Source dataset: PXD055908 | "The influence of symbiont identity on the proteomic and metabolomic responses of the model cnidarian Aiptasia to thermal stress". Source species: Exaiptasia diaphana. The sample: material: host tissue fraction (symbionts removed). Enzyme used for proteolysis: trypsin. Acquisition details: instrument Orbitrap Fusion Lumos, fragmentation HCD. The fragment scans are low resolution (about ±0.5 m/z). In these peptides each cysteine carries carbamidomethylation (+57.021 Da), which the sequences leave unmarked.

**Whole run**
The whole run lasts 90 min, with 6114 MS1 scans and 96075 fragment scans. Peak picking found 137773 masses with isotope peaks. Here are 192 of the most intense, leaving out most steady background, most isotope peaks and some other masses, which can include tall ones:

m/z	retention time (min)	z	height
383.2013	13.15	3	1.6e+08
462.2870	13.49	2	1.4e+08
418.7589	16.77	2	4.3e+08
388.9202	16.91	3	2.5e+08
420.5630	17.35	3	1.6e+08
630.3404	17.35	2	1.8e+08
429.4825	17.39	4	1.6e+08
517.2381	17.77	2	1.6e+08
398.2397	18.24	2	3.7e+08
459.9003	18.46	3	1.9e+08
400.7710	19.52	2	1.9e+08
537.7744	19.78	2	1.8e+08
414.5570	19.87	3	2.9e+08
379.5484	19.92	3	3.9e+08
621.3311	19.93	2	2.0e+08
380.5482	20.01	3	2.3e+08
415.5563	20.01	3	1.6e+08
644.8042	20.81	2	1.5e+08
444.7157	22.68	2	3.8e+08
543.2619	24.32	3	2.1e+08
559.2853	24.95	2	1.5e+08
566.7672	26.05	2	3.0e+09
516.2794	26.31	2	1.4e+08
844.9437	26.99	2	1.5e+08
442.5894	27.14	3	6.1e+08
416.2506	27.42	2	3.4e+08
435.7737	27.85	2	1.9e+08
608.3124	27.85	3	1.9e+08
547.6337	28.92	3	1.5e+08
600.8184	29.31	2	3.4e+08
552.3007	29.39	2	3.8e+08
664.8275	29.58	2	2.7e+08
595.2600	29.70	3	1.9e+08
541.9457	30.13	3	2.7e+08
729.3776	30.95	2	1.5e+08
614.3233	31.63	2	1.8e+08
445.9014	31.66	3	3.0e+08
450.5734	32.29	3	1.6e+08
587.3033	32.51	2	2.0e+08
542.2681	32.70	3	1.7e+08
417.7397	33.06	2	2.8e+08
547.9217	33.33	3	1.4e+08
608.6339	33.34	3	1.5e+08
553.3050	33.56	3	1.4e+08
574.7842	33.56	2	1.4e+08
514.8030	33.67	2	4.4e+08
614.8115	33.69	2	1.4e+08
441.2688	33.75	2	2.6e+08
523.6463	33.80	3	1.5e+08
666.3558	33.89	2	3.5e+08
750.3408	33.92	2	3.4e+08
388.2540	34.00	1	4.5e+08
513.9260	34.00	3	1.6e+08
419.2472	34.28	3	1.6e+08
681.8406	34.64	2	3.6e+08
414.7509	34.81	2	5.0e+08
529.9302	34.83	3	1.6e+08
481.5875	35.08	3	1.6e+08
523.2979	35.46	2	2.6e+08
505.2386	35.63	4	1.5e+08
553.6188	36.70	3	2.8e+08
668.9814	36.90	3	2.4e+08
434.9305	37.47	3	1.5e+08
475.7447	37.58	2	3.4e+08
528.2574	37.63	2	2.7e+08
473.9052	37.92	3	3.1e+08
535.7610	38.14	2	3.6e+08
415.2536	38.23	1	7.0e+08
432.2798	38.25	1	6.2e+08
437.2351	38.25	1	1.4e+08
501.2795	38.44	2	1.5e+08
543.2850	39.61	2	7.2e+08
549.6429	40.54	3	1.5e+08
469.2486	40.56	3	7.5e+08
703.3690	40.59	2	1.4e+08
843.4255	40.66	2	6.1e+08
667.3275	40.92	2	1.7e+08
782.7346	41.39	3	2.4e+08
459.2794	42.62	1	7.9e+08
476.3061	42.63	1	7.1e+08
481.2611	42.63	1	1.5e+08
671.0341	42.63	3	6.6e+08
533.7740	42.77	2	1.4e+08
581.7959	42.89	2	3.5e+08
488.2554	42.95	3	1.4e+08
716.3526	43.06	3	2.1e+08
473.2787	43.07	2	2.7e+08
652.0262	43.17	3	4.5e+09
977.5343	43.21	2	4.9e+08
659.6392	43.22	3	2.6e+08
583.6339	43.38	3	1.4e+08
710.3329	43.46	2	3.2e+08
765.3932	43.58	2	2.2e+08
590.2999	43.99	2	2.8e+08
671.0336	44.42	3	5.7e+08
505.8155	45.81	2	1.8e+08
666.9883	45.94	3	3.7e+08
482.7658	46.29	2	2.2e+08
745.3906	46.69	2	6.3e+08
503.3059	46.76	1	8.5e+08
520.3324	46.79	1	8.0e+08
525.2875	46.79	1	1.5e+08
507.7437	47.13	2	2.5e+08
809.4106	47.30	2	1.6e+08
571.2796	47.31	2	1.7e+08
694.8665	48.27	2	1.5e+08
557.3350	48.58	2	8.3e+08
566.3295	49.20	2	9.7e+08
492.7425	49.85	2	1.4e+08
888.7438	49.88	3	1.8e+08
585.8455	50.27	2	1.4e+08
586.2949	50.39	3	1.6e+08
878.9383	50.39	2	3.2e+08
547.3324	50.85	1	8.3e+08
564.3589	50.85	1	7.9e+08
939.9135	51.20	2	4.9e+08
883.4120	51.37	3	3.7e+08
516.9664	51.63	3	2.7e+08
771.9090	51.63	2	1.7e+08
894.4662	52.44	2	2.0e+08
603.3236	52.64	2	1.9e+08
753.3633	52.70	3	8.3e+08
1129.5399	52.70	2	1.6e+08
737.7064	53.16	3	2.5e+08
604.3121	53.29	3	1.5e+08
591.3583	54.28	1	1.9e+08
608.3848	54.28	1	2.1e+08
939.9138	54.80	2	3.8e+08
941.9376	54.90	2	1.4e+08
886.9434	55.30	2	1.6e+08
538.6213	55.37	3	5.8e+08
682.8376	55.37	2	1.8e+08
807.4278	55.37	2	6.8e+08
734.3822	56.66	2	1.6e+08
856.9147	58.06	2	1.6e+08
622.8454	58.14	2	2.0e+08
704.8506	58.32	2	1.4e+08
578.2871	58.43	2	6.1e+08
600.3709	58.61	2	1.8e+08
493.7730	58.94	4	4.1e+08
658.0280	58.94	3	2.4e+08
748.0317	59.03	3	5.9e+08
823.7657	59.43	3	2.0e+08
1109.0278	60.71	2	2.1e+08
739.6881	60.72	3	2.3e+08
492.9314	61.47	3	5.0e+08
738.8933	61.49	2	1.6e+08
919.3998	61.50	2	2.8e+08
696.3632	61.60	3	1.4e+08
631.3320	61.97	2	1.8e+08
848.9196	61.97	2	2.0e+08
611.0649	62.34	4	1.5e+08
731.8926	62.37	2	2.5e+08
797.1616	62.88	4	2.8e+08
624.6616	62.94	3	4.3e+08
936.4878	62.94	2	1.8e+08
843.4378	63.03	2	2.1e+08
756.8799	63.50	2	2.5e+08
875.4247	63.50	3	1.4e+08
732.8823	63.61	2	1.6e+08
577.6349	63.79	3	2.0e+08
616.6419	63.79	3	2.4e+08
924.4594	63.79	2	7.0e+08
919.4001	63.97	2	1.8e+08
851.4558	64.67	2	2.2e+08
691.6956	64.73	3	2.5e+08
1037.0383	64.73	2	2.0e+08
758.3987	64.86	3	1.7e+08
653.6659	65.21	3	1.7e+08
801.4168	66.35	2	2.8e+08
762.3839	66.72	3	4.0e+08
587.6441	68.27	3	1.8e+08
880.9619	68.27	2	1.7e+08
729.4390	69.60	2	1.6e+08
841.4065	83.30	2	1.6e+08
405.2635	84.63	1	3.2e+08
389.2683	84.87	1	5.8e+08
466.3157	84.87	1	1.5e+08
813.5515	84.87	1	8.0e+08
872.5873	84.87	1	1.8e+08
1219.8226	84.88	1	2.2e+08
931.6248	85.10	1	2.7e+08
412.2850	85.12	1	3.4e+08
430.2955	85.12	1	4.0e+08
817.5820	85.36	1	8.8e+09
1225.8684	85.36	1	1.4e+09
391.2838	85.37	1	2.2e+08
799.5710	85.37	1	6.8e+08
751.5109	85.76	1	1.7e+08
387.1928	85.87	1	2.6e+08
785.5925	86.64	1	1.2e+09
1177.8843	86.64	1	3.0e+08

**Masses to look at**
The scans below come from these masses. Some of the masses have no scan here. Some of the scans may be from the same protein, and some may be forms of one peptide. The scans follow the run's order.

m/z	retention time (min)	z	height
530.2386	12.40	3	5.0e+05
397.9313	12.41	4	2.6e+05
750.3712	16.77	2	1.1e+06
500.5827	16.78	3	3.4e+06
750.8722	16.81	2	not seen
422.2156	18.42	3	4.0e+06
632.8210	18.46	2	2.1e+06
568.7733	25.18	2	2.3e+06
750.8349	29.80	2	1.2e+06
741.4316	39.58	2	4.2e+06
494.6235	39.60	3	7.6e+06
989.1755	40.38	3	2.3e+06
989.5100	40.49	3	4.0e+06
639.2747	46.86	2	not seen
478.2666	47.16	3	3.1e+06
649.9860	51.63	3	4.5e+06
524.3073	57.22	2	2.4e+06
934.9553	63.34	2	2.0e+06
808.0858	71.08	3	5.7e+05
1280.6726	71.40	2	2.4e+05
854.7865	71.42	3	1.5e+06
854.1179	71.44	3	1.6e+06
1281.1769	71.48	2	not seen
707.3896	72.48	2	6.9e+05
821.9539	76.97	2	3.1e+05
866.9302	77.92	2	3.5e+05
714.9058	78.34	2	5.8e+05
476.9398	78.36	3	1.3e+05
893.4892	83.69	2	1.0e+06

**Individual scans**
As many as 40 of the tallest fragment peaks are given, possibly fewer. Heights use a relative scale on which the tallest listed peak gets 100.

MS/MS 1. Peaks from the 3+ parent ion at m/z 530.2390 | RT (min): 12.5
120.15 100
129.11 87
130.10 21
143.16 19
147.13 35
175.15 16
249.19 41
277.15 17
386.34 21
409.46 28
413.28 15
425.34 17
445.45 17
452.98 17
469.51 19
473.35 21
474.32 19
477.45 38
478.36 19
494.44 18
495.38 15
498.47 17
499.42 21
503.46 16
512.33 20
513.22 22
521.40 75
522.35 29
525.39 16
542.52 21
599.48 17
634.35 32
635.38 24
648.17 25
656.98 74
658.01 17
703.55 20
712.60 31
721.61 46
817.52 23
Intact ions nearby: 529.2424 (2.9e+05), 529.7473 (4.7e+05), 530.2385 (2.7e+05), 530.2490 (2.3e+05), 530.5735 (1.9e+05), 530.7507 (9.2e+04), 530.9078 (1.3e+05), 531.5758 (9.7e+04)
Assigned peaks: 147.13 -> y1, 413.28 -> y3, 599.48 -> y9^2, 656.98 -> y10^2, 721.61 -> y11^2, 277.15 -> b2, 521.40 -> b4, 129.11 -> y1-H2O, 249.19 -> a2, 120.15 -> immonium F, 522.35 -> b4 iso1
Proposed sequence: FEDENFEHKHEK
ID confidence: 0.99
From: peptidylprolyl isomerase (A0A913Y6A7)

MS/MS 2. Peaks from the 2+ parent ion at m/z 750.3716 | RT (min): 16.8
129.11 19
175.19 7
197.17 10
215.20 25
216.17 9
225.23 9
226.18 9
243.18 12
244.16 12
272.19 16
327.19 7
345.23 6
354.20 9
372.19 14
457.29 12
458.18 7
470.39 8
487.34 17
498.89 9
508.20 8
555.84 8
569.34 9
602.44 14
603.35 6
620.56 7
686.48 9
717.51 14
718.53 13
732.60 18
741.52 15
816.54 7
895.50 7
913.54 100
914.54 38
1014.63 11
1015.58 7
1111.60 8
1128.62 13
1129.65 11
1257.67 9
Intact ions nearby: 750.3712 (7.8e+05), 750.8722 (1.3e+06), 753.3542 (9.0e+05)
Assigned peaks: 175.19 -> y1, 272.19 -> y2, 487.34 -> y4, 602.44 -> y5, 717.51 -> y6, 816.54 -> y7, 913.54 -> y8, 457.29 -> y8^2, 1014.63 -> y9, 1128.62 -> y10, 1257.67 -> y11, 243.18 -> b2, 372.19 -> b3, 470.39 -> y4-NH3, 895.50 -> y8-H2O, 498.89 -> y9-H2O^2, 1111.60 -> y10-NH3, 555.84 -> y10-H2O^2, 620.56 -> y11-H2O^2, 225.23 -> b2-H2O, 354.20 -> b3-H2O, 569.34 -> b5-H2O, 215.20 -> a2, 741.52 -> parent-H2O^2, 603.35 -> y5 iso1, 914.54 -> y8 iso1, 1015.58 -> y9 iso1, 1129.65 -> y10 iso1
Proposed sequence: ELENTPVDDSKPR
ID confidence: 0.99
From: peptidylprolyl isomerase (A0A913Y6A7)

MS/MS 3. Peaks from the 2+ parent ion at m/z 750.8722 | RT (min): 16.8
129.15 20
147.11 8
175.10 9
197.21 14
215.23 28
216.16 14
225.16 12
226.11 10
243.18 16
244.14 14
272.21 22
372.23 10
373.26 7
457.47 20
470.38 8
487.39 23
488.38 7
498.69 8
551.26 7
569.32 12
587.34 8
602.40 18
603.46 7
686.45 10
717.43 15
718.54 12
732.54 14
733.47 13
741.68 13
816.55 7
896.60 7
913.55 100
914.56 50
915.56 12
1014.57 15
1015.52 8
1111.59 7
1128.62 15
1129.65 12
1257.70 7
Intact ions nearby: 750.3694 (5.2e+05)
Assigned peaks: 175.10 -> y1, 272.21 -> y2, 487.39 -> y4, 602.40 -> y5, 717.43 -> y6, 816.55 -> y7, 913.55 -> y8, 457.47 -> y8^2, 1014.57 -> y9, 1128.62 -> y10, 1257.70 -> y11, 243.18 -> b2, 372.23 -> b3, 587.34 -> b5, 470.38 -> y4-NH3, 896.60 -> y8-NH3, 1111.59 -> y10-NH3, 225.16 -> b2-H2O, 569.32 -> b5-H2O, 215.23 -> a2, 741.68 -> parent-H2O^2, 488.38 -> y4 iso1, 603.46 -> y5 iso1, 914.56 -> y8 iso1, 1015.52 -> y9 iso1, 1129.65 -> y10 iso1
Proposed sequence: ELENTPVDDSKPR selected as M+1
ID confidence: 0.99
From: peptidylprolyl isomerase (A0A913Y6A7)

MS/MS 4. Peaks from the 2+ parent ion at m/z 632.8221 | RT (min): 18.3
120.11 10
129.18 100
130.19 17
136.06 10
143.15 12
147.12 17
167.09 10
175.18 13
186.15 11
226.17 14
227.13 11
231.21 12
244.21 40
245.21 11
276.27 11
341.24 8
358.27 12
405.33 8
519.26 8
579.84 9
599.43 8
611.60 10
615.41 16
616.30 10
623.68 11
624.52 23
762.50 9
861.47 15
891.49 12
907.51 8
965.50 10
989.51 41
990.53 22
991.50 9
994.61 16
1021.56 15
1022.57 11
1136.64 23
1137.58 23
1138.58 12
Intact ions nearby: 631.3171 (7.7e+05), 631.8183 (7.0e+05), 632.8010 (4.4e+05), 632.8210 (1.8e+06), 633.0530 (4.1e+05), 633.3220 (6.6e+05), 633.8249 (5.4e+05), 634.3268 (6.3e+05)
Assigned peaks: 147.12 -> y1, 244.21 -> y2, 358.27 -> y3, 861.47 -> y7, 989.51 -> y9, 1136.64 -> y10, 276.27 -> b2, 907.51 -> b8, 1021.56 -> b9, 129.18 -> y1-H2O, 226.17 -> y2-H2O, 341.24 -> y3-NH3, 623.68 -> parent-H2O^2, 120.11 -> immonium F, 990.53 -> y9 iso1, 1022.57 -> b9 iso1
Proposed sequence: KFGATECLNPK
ID confidence: 0.99
From: S-(hydroxymethyl)glutathione dehydrogenase (A0A913XAR3)

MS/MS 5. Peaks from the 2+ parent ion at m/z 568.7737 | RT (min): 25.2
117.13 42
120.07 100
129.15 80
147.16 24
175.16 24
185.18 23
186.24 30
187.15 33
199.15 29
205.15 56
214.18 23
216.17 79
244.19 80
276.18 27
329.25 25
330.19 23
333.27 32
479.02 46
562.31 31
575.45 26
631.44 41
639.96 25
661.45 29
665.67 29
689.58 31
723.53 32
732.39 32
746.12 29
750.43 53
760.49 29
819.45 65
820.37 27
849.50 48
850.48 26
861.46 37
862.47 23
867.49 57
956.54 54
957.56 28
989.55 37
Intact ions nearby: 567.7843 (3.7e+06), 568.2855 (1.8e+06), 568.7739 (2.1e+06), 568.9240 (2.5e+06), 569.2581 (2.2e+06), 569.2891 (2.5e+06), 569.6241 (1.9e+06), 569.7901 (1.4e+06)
Against scan 4, the neutral mass is about 128.10 Da lighter. Recurring here: scan 4's y1, y2, y7 and y9.
Assigned peaks: 147.16 -> y1, 244.19 -> y2, 631.44 -> y5, 760.49 -> y6, 861.46 -> y7, 989.55 -> y9, 205.15 -> b2, 276.18 -> b3, 129.15 -> y1-H2O, 187.15 -> b2-H2O, 862.47 -> y7 iso1
Proposed sequence: FGATECLNPK
ID confidence: 0.99
From: S-(hydroxymethyl)glutathione dehydrogenase (A0A913XAR3)

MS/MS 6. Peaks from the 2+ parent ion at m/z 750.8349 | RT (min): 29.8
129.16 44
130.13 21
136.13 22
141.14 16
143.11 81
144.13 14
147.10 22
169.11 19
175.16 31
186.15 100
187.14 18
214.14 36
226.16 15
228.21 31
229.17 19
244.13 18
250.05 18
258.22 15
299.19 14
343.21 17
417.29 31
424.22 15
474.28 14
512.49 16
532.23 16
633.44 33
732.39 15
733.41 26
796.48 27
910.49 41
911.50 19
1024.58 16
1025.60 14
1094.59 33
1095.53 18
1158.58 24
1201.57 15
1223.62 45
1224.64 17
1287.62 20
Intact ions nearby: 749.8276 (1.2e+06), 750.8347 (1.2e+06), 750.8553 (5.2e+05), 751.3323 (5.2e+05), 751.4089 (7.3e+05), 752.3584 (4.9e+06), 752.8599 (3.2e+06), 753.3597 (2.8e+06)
Assigned peaks: 175.16 -> y1, 417.29 -> y3, 532.23 -> y4, 633.44 -> y5, 796.48 -> y6, 910.49 -> y7, 1158.58 -> y9, 1287.62 -> y10, 214.14 -> b2, 343.21 -> b3, 186.15 -> a2, 136.13 -> immonium Y, 911.50 -> y7 iso1
Proposed sequence: NVETM(+15.99)NYTDIER
ID confidence: 0.99
From: Dihydrolipoyllysine-residue succinyltransferase component of 2-oxoglutarate dehydrogenase complex, mitochondrial (A0A913YGT5)

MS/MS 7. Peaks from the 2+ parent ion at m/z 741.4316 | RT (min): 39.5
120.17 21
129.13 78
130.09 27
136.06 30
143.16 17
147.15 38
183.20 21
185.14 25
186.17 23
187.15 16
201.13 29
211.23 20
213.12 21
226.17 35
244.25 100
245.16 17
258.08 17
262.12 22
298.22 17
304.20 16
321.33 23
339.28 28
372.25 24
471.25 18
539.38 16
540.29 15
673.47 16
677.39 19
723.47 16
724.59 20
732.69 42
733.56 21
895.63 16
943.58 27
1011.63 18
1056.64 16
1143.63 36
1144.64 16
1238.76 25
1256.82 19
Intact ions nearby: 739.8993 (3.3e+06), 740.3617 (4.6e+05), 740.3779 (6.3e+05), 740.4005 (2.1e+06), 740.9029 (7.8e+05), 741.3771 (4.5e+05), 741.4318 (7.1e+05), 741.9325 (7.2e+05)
Assigned peaks: 147.15 -> y1, 244.25 -> y2, 372.25 -> y4, 471.25 -> y5, 943.58 -> y9, 1056.64 -> y10, 1143.63 -> y11, 1256.82 -> y12, 677.39 -> y13^2, 226.17 -> b2, 339.28 -> b3, 539.38 -> b5, 1011.63 -> b9, 1238.76 -> b12, 129.13 -> y1-H2O, 298.22 -> y3-NH3, 321.33 -> b3-H2O, 732.69 -> parent-H2O^2, 1144.64 -> y11 iso1
Proposed sequence: KPLSIETIEVGAPK
ID confidence: 0.99
From: S-(hydroxymethyl)glutathione dehydrogenase (A0A913XAR3)

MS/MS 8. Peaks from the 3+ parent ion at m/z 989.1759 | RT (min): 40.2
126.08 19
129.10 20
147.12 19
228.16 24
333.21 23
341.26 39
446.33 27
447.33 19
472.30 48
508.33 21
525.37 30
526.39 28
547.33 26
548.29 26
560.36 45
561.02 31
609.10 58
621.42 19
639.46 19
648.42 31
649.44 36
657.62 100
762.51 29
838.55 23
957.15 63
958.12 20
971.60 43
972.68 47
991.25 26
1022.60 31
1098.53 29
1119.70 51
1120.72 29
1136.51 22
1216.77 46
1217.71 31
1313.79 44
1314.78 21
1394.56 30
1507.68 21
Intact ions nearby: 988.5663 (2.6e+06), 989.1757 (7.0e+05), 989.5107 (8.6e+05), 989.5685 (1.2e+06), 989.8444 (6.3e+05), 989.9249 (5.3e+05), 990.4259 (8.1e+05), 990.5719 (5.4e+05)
Assigned peaks: 838.55 -> y8, 1022.60 -> y10, 1119.70 -> y11, 560.36 -> y11^2, 1216.77 -> y12, 609.10 -> y12^2, 1313.79 -> y13, 657.62 -> y13^2, 1098.53 -> b10, 972.68 -> b19^2, 341.26 -> b3-H2O, 1120.72 -> y11 iso1, 1217.71 -> y12 iso1, 1314.78 -> y13 iso1
Proposed sequence: KETPEPTVSEPATPTSPPPPSPAAEPVVR
ID confidence: 0.90
From: Dihydrolipoyllysine-residue succinyltransferase component of 2-oxoglutarate dehydrogenase complex, mitochondrial (A0A913YGT5)

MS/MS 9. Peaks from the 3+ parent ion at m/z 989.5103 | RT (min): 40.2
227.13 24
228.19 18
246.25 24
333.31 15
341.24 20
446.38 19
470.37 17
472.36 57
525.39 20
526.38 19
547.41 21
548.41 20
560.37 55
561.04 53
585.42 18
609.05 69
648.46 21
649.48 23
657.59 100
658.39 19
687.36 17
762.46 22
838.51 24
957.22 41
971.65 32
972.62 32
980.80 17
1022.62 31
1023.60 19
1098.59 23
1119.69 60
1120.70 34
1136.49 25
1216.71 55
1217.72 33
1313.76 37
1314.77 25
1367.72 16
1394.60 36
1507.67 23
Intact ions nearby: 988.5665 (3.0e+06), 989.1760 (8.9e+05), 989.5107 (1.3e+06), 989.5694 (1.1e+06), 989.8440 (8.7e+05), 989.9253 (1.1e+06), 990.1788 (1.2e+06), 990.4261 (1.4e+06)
Assigned peaks: 470.37 -> y4, 838.51 -> y8, 1022.62 -> y10, 1119.69 -> y11, 560.37 -> y11^2, 1216.71 -> y12, 609.05 -> y12^2, 1313.76 -> y13, 657.59 -> y13^2, 585.42 -> b5, 1098.59 -> b10, 1367.72 -> b13, 972.62 -> b19^2, 341.24 -> b3-H2O, 1023.60 -> y10 iso1, 1120.70 -> y11 iso1, 1217.72 -> y12 iso1, 1314.77 -> y13 iso1
Proposed sequence: KETPEPTVSEPATPTSPPPPSPAAEPVVR selected as M+1
ID confidence: 0.90
From: Dihydrolipoyllysine-residue succinyltransferase component of 2-oxoglutarate dehydrogenase complex, mitochondrial (A0A913YGT5)

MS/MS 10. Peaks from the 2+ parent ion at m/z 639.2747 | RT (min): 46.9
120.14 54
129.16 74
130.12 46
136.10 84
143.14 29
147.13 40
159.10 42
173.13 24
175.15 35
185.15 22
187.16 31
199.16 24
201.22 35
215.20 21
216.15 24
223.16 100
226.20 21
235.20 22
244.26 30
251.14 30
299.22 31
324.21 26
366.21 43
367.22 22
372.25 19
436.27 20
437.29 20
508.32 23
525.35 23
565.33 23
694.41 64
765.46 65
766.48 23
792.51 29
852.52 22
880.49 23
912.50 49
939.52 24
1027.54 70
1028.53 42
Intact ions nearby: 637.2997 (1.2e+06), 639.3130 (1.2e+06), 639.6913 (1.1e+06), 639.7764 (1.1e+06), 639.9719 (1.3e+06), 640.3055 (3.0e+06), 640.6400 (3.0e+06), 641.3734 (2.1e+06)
Assigned peaks: 175.15 -> y1, 436.27 -> y3, 565.33 -> y4, 694.41 -> y5, 765.46 -> y6, 912.50 -> y7, 1027.54 -> y8, 251.14 -> b2, 366.21 -> b3, 223.16 -> a2, 120.14 -> immonium F, 136.10 -> immonium Y, 766.48 -> y6 iso1, 1028.53 -> y8 iso1
Proposed sequence: SYDFAEEFNR
ID confidence: 0.99
From: SRP54-type proteins GTP-binding domain-containing protein (A0A913XP11)

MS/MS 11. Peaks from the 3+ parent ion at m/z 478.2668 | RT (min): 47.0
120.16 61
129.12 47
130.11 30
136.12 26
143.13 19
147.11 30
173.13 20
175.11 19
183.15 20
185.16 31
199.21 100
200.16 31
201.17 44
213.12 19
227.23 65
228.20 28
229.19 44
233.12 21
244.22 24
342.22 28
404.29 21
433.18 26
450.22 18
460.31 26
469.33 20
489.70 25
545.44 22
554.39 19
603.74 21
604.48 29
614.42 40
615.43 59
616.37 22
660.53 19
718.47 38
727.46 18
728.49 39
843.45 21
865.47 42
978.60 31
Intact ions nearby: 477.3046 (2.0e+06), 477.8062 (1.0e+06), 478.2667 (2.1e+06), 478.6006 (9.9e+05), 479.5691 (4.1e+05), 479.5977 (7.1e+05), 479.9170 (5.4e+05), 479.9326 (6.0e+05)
Assigned peaks: 147.11 -> y1, 244.22 -> y2, 404.29 -> y3, 718.47 -> y6, 865.47 -> y7, 433.18 -> y7^2, 978.60 -> y8, 489.70 -> y8^2, 554.39 -> y9^2, 603.74 -> y10^2, 660.53 -> y11^2, 227.23 -> b2, 129.12 -> y1-H2O, 545.44 -> y9-H2O^2, 199.21 -> a2, 120.16 -> immonium F
Proposed sequence: ILVELFADKCPK
ID confidence: 0.99
From: peptidylprolyl isomerase (A0A913Y6A7)

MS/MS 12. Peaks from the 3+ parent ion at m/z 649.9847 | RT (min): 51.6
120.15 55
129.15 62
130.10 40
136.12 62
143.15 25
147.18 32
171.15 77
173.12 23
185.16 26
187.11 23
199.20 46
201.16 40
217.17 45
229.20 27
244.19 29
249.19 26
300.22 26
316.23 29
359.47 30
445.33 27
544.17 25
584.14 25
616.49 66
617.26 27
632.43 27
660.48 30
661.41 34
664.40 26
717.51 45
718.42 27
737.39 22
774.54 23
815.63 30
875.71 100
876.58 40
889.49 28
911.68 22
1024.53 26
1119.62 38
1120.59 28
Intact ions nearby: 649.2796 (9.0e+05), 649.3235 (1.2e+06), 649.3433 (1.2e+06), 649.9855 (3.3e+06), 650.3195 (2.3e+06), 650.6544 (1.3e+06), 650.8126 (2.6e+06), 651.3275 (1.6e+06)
Assigned peaks: 147.18 -> y1, 717.51 -> y5, 359.47 -> y5^2, 889.49 -> y7, 445.33 -> y7^2, 1119.62 -> y9, 875.71 -> y15^2, 584.14 -> y15^3, 199.20 -> b2, 616.49 -> b12^2, 129.15 -> y1-H2O, 244.19 -> y2-H2O, 171.15 -> a2, 120.15 -> immonium F, 718.42 -> y5 iso1, 1120.59 -> y9 iso1
Proposed sequence: TPPFAESVTEGDIRWDK
ID confidence: 0.90
From: Dihydrolipoyllysine-residue succinyltransferase component of 2-oxoglutarate dehydrogenase complex, mitochondrial (A0A913YGT5)

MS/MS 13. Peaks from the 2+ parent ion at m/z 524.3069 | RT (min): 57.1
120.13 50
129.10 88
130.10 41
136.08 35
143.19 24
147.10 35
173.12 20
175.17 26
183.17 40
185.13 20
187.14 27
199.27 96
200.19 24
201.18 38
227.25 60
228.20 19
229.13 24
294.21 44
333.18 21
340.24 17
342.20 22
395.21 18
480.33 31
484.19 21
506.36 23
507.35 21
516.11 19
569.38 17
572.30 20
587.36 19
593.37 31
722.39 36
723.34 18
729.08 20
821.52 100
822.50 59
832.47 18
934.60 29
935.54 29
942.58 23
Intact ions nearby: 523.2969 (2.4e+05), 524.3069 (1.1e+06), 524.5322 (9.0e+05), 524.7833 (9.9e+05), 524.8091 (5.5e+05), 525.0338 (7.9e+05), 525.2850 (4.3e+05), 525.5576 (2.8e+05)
Against scan 11, the neutral mass is about 385.18 Da lighter. Shared peaks include scan 11's b2 and y1. Moved by the same mass: scan 11's y6 to 333.18 (y3 here), y7 to 480.33 (y4 here), y8 to 593.37 (y5 here).
Assigned peaks: 147.10 -> y1, 333.18 -> y3, 480.33 -> y4, 593.37 -> y5, 722.39 -> y6, 821.52 -> y7, 934.60 -> y8, 227.25 -> b2, 129.10 -> y1-H2O, 199.27 -> a2, 120.13 -> immonium F, 723.34 -> y6 iso1, 822.50 -> y7 iso1
Proposed sequence: ILVELFADK
ID confidence: 0.99
From: peptidylprolyl isomerase (A0A913Y6A7)

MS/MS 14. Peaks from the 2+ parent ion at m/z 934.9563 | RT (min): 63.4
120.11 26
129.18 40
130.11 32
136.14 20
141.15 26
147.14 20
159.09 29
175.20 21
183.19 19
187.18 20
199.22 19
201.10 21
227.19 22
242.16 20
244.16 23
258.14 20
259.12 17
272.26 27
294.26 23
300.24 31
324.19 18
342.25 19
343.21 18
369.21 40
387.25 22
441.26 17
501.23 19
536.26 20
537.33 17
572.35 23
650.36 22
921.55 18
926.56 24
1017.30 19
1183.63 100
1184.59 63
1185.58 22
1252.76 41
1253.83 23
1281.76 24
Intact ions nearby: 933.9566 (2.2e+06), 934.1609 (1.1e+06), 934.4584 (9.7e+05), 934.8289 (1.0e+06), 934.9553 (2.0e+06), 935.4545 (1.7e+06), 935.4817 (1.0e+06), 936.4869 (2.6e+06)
Assigned peaks: 147.14 -> y1, 536.26 -> y5, 650.36 -> y6, 1183.63 -> y10, 300.24 -> b2, 387.25 -> b3, 129.18 -> y1-H2O, 369.21 -> b3-H2O, 272.26 -> a2, 136.14 -> immonium Y, 159.09 -> immonium W, 1184.59 -> y10 iso1
Proposed sequence: IWSVSLPCYLNSAACK
ID confidence: 0.90
From: peptidylprolyl isomerase (A0A913Y6A7)

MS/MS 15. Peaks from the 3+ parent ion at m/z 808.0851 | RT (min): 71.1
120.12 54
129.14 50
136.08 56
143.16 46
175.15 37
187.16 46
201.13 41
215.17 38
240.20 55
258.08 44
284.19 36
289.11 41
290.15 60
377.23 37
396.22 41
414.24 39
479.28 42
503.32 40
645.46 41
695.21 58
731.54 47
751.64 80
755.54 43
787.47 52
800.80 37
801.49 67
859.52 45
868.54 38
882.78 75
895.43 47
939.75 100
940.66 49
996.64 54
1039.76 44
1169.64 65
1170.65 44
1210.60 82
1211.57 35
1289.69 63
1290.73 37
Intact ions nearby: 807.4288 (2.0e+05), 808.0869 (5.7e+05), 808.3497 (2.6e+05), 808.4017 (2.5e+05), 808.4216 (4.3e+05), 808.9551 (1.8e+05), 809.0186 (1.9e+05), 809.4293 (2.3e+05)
Assigned peaks: 175.15 -> y1, 503.32 -> y4, 731.54 -> y6, 859.52 -> y7, 1289.69 -> y11, 645.46 -> y11^2, 695.21 -> y12^2, 751.64 -> y13^2, 800.80 -> y14^2, 882.78 -> y15^2, 939.75 -> y16^2, 1039.76 -> y18^2, 201.13 -> b2, 258.08 -> b3, 136.08 -> immonium Y, 1290.73 -> y11 iso1
Proposed sequence: (+42.01)-ASGSSLNYVLVDSEVKLDQSLR
ID confidence: 0.99
From: 3'-5' exonuclease domain-containing protein (A0A913Y2F5)

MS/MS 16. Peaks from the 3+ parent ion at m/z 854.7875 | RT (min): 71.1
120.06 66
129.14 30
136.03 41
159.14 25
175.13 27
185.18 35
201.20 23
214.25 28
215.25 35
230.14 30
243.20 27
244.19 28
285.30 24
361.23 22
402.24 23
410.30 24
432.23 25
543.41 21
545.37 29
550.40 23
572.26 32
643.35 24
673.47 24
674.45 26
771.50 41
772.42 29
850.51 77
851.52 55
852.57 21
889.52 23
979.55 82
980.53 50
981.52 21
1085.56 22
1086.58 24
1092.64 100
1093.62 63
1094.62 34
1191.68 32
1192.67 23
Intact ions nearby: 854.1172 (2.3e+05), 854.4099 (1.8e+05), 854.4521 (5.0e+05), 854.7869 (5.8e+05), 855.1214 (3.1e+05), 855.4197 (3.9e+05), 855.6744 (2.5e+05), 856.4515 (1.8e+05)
Assigned peaks: 175.13 -> y1, 550.40 -> y4, 850.51 -> y7, 979.55 -> y8, 1092.64 -> y9, 1191.68 -> y10, 214.25 -> b3, 361.23 -> b4, 432.23 -> b5, 545.37 -> b6, 673.47 -> b7, 889.52 -> b9, 1085.56 -> b11, 543.41 -> b11^2, 120.06 -> immonium F, 136.03 -> immonium Y, 980.53 -> y8 iso1, 1093.62 -> y9 iso1, 1192.67 -> y10 iso1
Proposed sequence: AAAFALQSEPVVNAVIEGNEIVYR selected as M+2
ID confidence: 0.99
From: Dihydrolipoyllysine-residue succinyltransferase component of 2-oxoglutarate dehydrogenase complex, mitochondrial (A0A913YGT5)

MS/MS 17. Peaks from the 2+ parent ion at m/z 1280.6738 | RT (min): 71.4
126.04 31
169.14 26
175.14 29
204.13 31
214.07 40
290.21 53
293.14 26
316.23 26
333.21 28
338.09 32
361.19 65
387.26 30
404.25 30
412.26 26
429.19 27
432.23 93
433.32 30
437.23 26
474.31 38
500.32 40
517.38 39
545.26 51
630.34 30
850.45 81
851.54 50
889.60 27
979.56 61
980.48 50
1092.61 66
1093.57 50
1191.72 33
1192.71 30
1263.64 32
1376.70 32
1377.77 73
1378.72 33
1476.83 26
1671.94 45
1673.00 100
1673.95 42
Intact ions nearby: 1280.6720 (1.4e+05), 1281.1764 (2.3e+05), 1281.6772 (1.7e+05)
Assigned peaks: 175.14 -> y1, 338.09 -> y2, 437.23 -> y3, 850.45 -> y7, 979.56 -> y8, 1092.61 -> y9, 1191.72 -> y10, 1376.70 -> y12, 1671.94 -> y15, 214.07 -> b3, 361.19 -> b4, 432.23 -> b5, 545.26 -> b6, 889.60 -> b9, 333.21 -> a4, 404.25 -> a5, 433.32 -> b5 iso1, 851.54 -> y7 iso1, 1093.57 -> y9 iso1, 1192.71 -> y10 iso1
Proposed sequence: AAAFALQSEPVVNAVIEGNEIVYR
ID confidence: 0.99
From: Dihydrolipoyllysine-residue succinyltransferase component of 2-oxoglutarate dehydrogenase complex, mitochondrial (A0A913YGT5)

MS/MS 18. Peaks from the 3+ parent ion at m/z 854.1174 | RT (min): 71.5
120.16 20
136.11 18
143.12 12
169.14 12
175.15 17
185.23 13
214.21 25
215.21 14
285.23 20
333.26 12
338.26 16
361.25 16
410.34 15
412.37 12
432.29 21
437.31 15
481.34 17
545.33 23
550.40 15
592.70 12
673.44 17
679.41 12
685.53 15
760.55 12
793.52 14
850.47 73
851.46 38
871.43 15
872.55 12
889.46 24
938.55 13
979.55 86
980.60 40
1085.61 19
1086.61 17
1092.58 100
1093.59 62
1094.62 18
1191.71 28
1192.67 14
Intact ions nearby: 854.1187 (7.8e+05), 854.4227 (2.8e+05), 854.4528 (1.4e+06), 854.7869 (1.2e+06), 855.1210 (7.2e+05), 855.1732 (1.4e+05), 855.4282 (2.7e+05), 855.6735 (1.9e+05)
The same neutral mass as scan 17, in a different charge state and at about the same time. Shared peaks include that scan's b9, y1, y2, y3, y7, y8, y9 and y10.
Assigned peaks: 175.15 -> y1, 338.26 -> y2, 437.31 -> y3, 550.40 -> y4, 679.41 -> y5, 793.52 -> y6, 850.47 -> y7, 979.55 -> y8, 1092.58 -> y9, 1191.71 -> y10, 143.12 -> b2, 214.21 -> b3, 361.25 -> b4, 432.29 -> b5, 545.33 -> b6, 673.44 -> b7, 760.55 -> b8, 889.46 -> b9, 1085.61 -> b11, 685.53 -> b14^2, 871.43 -> b9-H2O, 333.26 -> a4, 120.16 -> immonium F, 136.11 -> immonium Y, 851.46 -> y7 iso1, 980.60 -> y8 iso1, 1093.59 -> y9 iso1, 1192.67 -> y10 iso1
Proposed sequence: AAAFALQSEPVVNAVIEGNEIVYR
ID confidence: 0.99
From: Dihydrolipoyllysine-residue succinyltransferase component of 2-oxoglutarate dehydrogenase complex, mitochondrial (A0A913YGT5)

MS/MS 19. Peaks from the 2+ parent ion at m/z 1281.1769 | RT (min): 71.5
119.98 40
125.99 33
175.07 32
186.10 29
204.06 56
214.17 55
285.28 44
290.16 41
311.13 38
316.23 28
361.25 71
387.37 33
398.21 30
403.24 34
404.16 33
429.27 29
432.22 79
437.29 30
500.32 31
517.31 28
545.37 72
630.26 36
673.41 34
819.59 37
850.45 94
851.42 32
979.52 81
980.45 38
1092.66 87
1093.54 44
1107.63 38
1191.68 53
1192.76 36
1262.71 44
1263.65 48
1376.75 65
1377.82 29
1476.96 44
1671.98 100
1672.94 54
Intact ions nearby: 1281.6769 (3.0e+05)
Assigned peaks: 175.07 -> y1, 437.29 -> y3, 850.45 -> y7, 979.52 -> y8, 1092.66 -> y9, 1191.68 -> y10, 1262.71 -> y11, 1376.75 -> y12, 1671.98 -> y15, 214.17 -> b3, 361.25 -> b4, 432.22 -> b5, 545.37 -> b6, 673.41 -> b7, 186.10 -> a3, 517.31 -> a6, 119.98 -> immonium F, 851.42 -> y7 iso1, 980.45 -> y8 iso1, 1093.54 -> y9 iso1, 1192.76 -> y10 iso1, 1377.82 -> y12 iso1, 1672.94 -> y15 iso1
Proposed sequence: AAAFALQSEPVVNAVIEGNEIVYR selected as M+1
ID confidence: 0.98
From: Dihydrolipoyllysine-residue succinyltransferase component of 2-oxoglutarate dehydrogenase complex, mitochondrial (A0A913YGT5)

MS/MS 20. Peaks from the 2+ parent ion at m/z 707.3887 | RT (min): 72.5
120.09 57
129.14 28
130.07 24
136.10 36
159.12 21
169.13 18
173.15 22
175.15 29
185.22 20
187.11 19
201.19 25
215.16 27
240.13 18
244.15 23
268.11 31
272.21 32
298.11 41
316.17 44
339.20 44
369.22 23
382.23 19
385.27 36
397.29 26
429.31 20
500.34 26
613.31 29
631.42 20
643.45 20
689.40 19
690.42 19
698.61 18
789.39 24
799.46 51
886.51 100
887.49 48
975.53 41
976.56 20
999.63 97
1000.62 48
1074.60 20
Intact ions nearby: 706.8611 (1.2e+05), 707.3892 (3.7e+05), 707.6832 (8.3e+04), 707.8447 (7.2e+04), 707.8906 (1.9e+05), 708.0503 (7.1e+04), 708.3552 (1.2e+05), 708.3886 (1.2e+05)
Assigned peaks: 175.15 -> y1, 272.21 -> y2, 385.27 -> y3, 613.31 -> y5, 799.46 -> y6, 886.51 -> y7, 999.63 -> y8, 215.16 -> b2, 316.17 -> b3, 298.11 -> b3-H2O, 397.29 -> b4-H2O, 187.11 -> a2, 500.34 -> y4 or a5, 698.61 -> parent-H2O^2, 159.12 -> immonium W, 887.49 -> y7 iso1, 1000.62 -> y8 iso1
Proposed sequence: VDTVLSWLDLPR
ID confidence: 0.99
From: Uncharacterized protein (A0A913WSK0)

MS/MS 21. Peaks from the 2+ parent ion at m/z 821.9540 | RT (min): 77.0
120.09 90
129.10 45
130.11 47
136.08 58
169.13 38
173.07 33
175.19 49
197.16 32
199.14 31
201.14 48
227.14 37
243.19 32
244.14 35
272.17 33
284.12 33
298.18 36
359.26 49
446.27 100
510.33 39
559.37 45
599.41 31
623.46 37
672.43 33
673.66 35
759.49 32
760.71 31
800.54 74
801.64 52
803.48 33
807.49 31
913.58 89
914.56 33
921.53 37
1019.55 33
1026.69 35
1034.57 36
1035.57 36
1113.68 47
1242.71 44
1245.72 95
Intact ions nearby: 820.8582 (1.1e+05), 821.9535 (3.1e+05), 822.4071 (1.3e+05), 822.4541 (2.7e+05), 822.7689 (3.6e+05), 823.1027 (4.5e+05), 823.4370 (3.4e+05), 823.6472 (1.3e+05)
Assigned peaks: 175.19 -> y1, 359.26 -> y3, 446.27 -> y4, 559.37 -> y5, 672.43 -> y6, 800.54 -> y7, 913.58 -> y8, 1026.69 -> y9, 1113.68 -> y10, 1242.71 -> y11, 272.17 -> b3, 244.14 -> a3, 914.56 -> y8 iso1
Proposed sequence: ASLEESLIQILSPSR
ID confidence: 0.99
From: SRP54-type proteins GTP-binding domain-containing protein (A0A913XP11)

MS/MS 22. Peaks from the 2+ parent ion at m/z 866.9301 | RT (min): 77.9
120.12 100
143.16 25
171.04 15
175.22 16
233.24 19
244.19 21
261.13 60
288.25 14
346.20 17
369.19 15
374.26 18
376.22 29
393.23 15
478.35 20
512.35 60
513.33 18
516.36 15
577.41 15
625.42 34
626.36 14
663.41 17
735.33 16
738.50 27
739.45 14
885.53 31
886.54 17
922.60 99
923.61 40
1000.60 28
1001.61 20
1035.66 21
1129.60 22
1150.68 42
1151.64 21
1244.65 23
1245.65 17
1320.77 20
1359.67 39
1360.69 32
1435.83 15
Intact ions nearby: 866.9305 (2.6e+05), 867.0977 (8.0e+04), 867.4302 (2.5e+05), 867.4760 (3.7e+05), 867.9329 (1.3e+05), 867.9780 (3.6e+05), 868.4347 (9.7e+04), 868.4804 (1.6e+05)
Assigned peaks: 175.22 -> y1, 288.25 -> y2, 512.35 -> y4, 625.42 -> y5, 738.50 -> y6, 885.53 -> y7, 1000.60 -> y8, 1129.60 -> y9, 1244.65 -> y10, 1359.67 -> y11, 261.13 -> b2, 374.26 -> b3, 233.24 -> a2, 346.20 -> a3, 120.12 -> immonium F, 513.33 -> y4 iso1, 626.36 -> y5 iso1, 739.45 -> y6 iso1, 886.54 -> y7 iso1, 1001.61 -> y8 iso1, 1245.65 -> y10 iso1, 1360.69 -> y11 iso1
Proposed sequence: (+42.01)-AFLDDEDFLISHIR
ID confidence: 0.99
From: Target of rapamycin complex 2 subunit MAPKAP1 (A0A913X2S3)

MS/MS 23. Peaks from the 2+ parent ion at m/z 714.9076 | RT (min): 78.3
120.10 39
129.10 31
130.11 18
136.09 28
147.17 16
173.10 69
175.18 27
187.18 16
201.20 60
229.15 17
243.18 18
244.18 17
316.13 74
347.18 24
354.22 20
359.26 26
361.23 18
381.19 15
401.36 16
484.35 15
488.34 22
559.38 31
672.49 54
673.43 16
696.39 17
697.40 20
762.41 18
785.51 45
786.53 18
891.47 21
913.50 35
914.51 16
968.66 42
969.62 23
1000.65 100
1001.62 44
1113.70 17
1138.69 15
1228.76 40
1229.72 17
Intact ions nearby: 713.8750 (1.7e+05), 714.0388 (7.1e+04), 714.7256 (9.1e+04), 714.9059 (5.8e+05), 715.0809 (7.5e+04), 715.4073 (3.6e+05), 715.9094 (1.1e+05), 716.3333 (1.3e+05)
Assigned peaks: 175.18 -> y1, 359.26 -> y3, 488.34 -> y4, 559.38 -> y5, 672.49 -> y6, 785.51 -> y7, 913.50 -> y8, 1000.65 -> y9, 1113.70 -> y10, 1228.76 -> y11, 201.20 -> b2, 316.13 -> b3, 173.10 -> a2, 401.36 -> a4, 673.43 -> y6 iso1, 786.53 -> y7 iso1, 914.51 -> y8 iso1, 1001.62 -> y9 iso1, 1229.72 -> y11 iso1
Proposed sequence: SIDISQLLAEAIR
ID confidence: 0.99
From: Ribose-phosphate pyrophosphokinase N-terminal domain-containing protein (A0A913YIG1)

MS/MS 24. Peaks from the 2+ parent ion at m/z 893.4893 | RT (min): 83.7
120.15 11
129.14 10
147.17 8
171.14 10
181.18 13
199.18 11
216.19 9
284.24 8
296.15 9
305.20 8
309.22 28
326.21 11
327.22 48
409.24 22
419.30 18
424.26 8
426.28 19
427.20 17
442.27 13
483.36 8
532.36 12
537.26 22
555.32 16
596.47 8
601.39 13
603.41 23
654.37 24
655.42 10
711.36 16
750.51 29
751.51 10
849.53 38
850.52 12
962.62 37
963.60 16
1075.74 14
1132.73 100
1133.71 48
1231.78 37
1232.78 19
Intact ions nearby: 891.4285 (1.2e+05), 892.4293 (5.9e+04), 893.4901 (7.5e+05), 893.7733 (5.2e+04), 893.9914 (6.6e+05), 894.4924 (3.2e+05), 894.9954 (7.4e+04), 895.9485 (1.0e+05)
Assigned peaks: 147.17 -> y1, 305.20 -> y3, 419.30 -> y4, 532.36 -> y5, 603.41 -> y6, 750.51 -> y7, 849.53 -> y8, 962.62 -> y9, 1075.74 -> y10, 1132.73 -> y11, 1231.78 -> y12, 326.21 -> b3, 427.20 -> b4, 555.32 -> b5, 654.37 -> b6, 711.36 -> b7, 129.14 -> y1-H2O, 409.24 -> b4-H2O, 537.26 -> b5-H2O, 120.15 -> immonium F, 655.42 -> b6 iso1, 751.51 -> y7 iso1, 850.52 -> y8 iso1, 963.60 -> y9 iso1, 1133.71 -> y11 iso1, 1232.78 -> y12 iso1
Proposed sequence: (+42.01)-ADPTQVGLIVFALNSAK
ID confidence: 0.99
From: Ribose-phosphate pyrophosphokinase N-terminal domain-containing protein (A0A913YIG1)

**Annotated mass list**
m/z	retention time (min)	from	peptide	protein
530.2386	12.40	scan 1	FEDENFEHKHEK	peptidylprolyl isomerase (A0A913Y6A7)
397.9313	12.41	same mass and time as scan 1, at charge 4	FEDENFEHKHEK	peptidylprolyl isomerase (A0A913Y6A7)
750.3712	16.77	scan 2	ELENTPVDDSKPR	peptidylprolyl isomerase (A0A913Y6A7)
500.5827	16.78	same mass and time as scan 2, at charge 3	ELENTPVDDSKPR	peptidylprolyl isomerase (A0A913Y6A7)
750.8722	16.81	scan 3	ELENTPVDDSKPR selected as M+1	peptidylprolyl isomerase (A0A913Y6A7)
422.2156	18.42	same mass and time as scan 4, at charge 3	KFGATECLNPK	S-(hydroxymethyl)glutathione dehydrogenase (A0A913XAR3)
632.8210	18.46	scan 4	KFGATECLNPK	S-(hydroxymethyl)glutathione dehydrogenase (A0A913XAR3)
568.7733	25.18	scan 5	FGATECLNPK	S-(hydroxymethyl)glutathione dehydrogenase (A0A913XAR3)
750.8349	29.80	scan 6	NVETM(+15.99)NYTDIER	Dihydrolipoyllysine-residue succinyltransferase component of 2-oxoglutarate dehydrogenase complex, mitochondrial (A0A913YGT5)
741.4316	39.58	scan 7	KPLSIETIEVGAPK	S-(hydroxymethyl)glutathione dehydrogenase (A0A913XAR3)
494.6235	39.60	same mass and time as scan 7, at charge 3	KPLSIETIEVGAPK	S-(hydroxymethyl)glutathione dehydrogenase (A0A913XAR3)
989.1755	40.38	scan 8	KETPEPTVSEPATPTSPPPPSPAAEPVVR	Dihydrolipoyllysine-residue succinyltransferase component of 2-oxoglutarate dehydrogenase complex, mitochondrial (A0A913YGT5)
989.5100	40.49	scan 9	KETPEPTVSEPATPTSPPPPSPAAEPVVR selected as M+1	Dihydrolipoyllysine-residue succinyltransferase component of 2-oxoglutarate dehydrogenase complex, mitochondrial (A0A913YGT5)
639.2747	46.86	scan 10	SYDFAEEFNR	SRP54-type proteins GTP-binding domain-containing protein (A0A913XP11)
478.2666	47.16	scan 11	ILVELFADKCPK	peptidylprolyl isomerase (A0A913Y6A7)
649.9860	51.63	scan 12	TPPFAESVTEGDIRWDK	Dihydrolipoyllysine-residue succinyltransferase component of 2-oxoglutarate dehydrogenase complex, mitochondrial (A0A913YGT5)
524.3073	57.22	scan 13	ILVELFADK	peptidylprolyl isomerase (A0A913Y6A7)
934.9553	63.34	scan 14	IWSVSLPCYLNSAACK	peptidylprolyl isomerase (A0A913Y6A7)
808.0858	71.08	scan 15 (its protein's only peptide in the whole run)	(+42.01)-ASGSSLNYVLVDSEVKLDQSLR	3'-5' exonuclease domain-containing protein (A0A913Y2F5) (rests on one peptide)
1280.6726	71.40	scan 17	AAAFALQSEPVVNAVIEGNEIVYR	Dihydrolipoyllysine-residue succinyltransferase component of 2-oxoglutarate dehydrogenase complex, mitochondrial (A0A913YGT5)
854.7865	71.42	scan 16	AAAFALQSEPVVNAVIEGNEIVYR selected as M+2	Dihydrolipoyllysine-residue succinyltransferase component of 2-oxoglutarate dehydrogenase complex, mitochondrial (A0A913YGT5)
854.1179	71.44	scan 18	AAAFALQSEPVVNAVIEGNEIVYR	Dihydrolipoyllysine-residue succinyltransferase component of 2-oxoglutarate dehydrogenase complex, mitochondrial (A0A913YGT5)
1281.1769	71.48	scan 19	AAAFALQSEPVVNAVIEGNEIVYR selected as M+1	Dihydrolipoyllysine-residue succinyltransferase component of 2-oxoglutarate dehydrogenase complex, mitochondrial (A0A913YGT5)
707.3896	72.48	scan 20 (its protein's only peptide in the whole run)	VDTVLSWLDLPR	Uncharacterized protein (A0A913WSK0) (rests on one peptide)
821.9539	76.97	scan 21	ASLEESLIQILSPSR	SRP54-type proteins GTP-binding domain-containing protein (A0A913XP11)
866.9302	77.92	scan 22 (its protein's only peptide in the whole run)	(+42.01)-AFLDDEDFLISHIR	Target of rapamycin complex 2 subunit MAPKAP1 (A0A913X2S3) (rests on one peptide)
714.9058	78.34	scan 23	SIDISQLLAEAIR	Ribose-phosphate pyrophosphokinase N-terminal domain-containing protein (A0A913YIG1)
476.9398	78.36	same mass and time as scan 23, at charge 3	SIDISQLLAEAIR	Ribose-phosphate pyrophosphokinase N-terminal domain-containing protein (A0A913YIG1)
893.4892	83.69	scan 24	(+42.01)-ADPTQVGLIVFALNSAK	Ribose-phosphate pyrophosphokinase N-terminal domain-containing protein (A0A913YIG1)

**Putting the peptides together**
- Scans 1, 2, 3, 11, 13 and 14: 5 peptides of peptidylprolyl isomerase (A0A913Y6A7). These scans cover residues 26-37, 96-107, 154-166 and 286-301 of its 389 residues.
- Scans 4, 5 and 7: 3 peptides of S-(hydroxymethyl)glutathione dehydrogenase (A0A913XAR3). These scans cover residues 21-34 and 237-247 of its 377 residues.
- Scans 6, 8, 9, 12, 16, 17, 18 and 19: 4 peptides of Dihydrolipoyllysine-residue succinyltransferase component of 2-oxoglutarate dehydrogenase complex, mitochondrial (A0A913YGT5). These scans cover residues 86-102, 163-191, 301-324 and 346-357 of its 465 residues.
- Scans 10 and 21: 2 peptides of SRP54-type proteins GTP-binding domain-containing protein (A0A913XP11). These scans cover residues 105-114 and 398-412 of its 649 residues.
- Scans 23 and 24: 2 peptides of Ribose-phosphate pyrophosphokinase N-terminal domain-containing protein (A0A913YIG1). These scans cover residues 2-18 and 278-290 of its 309 residues.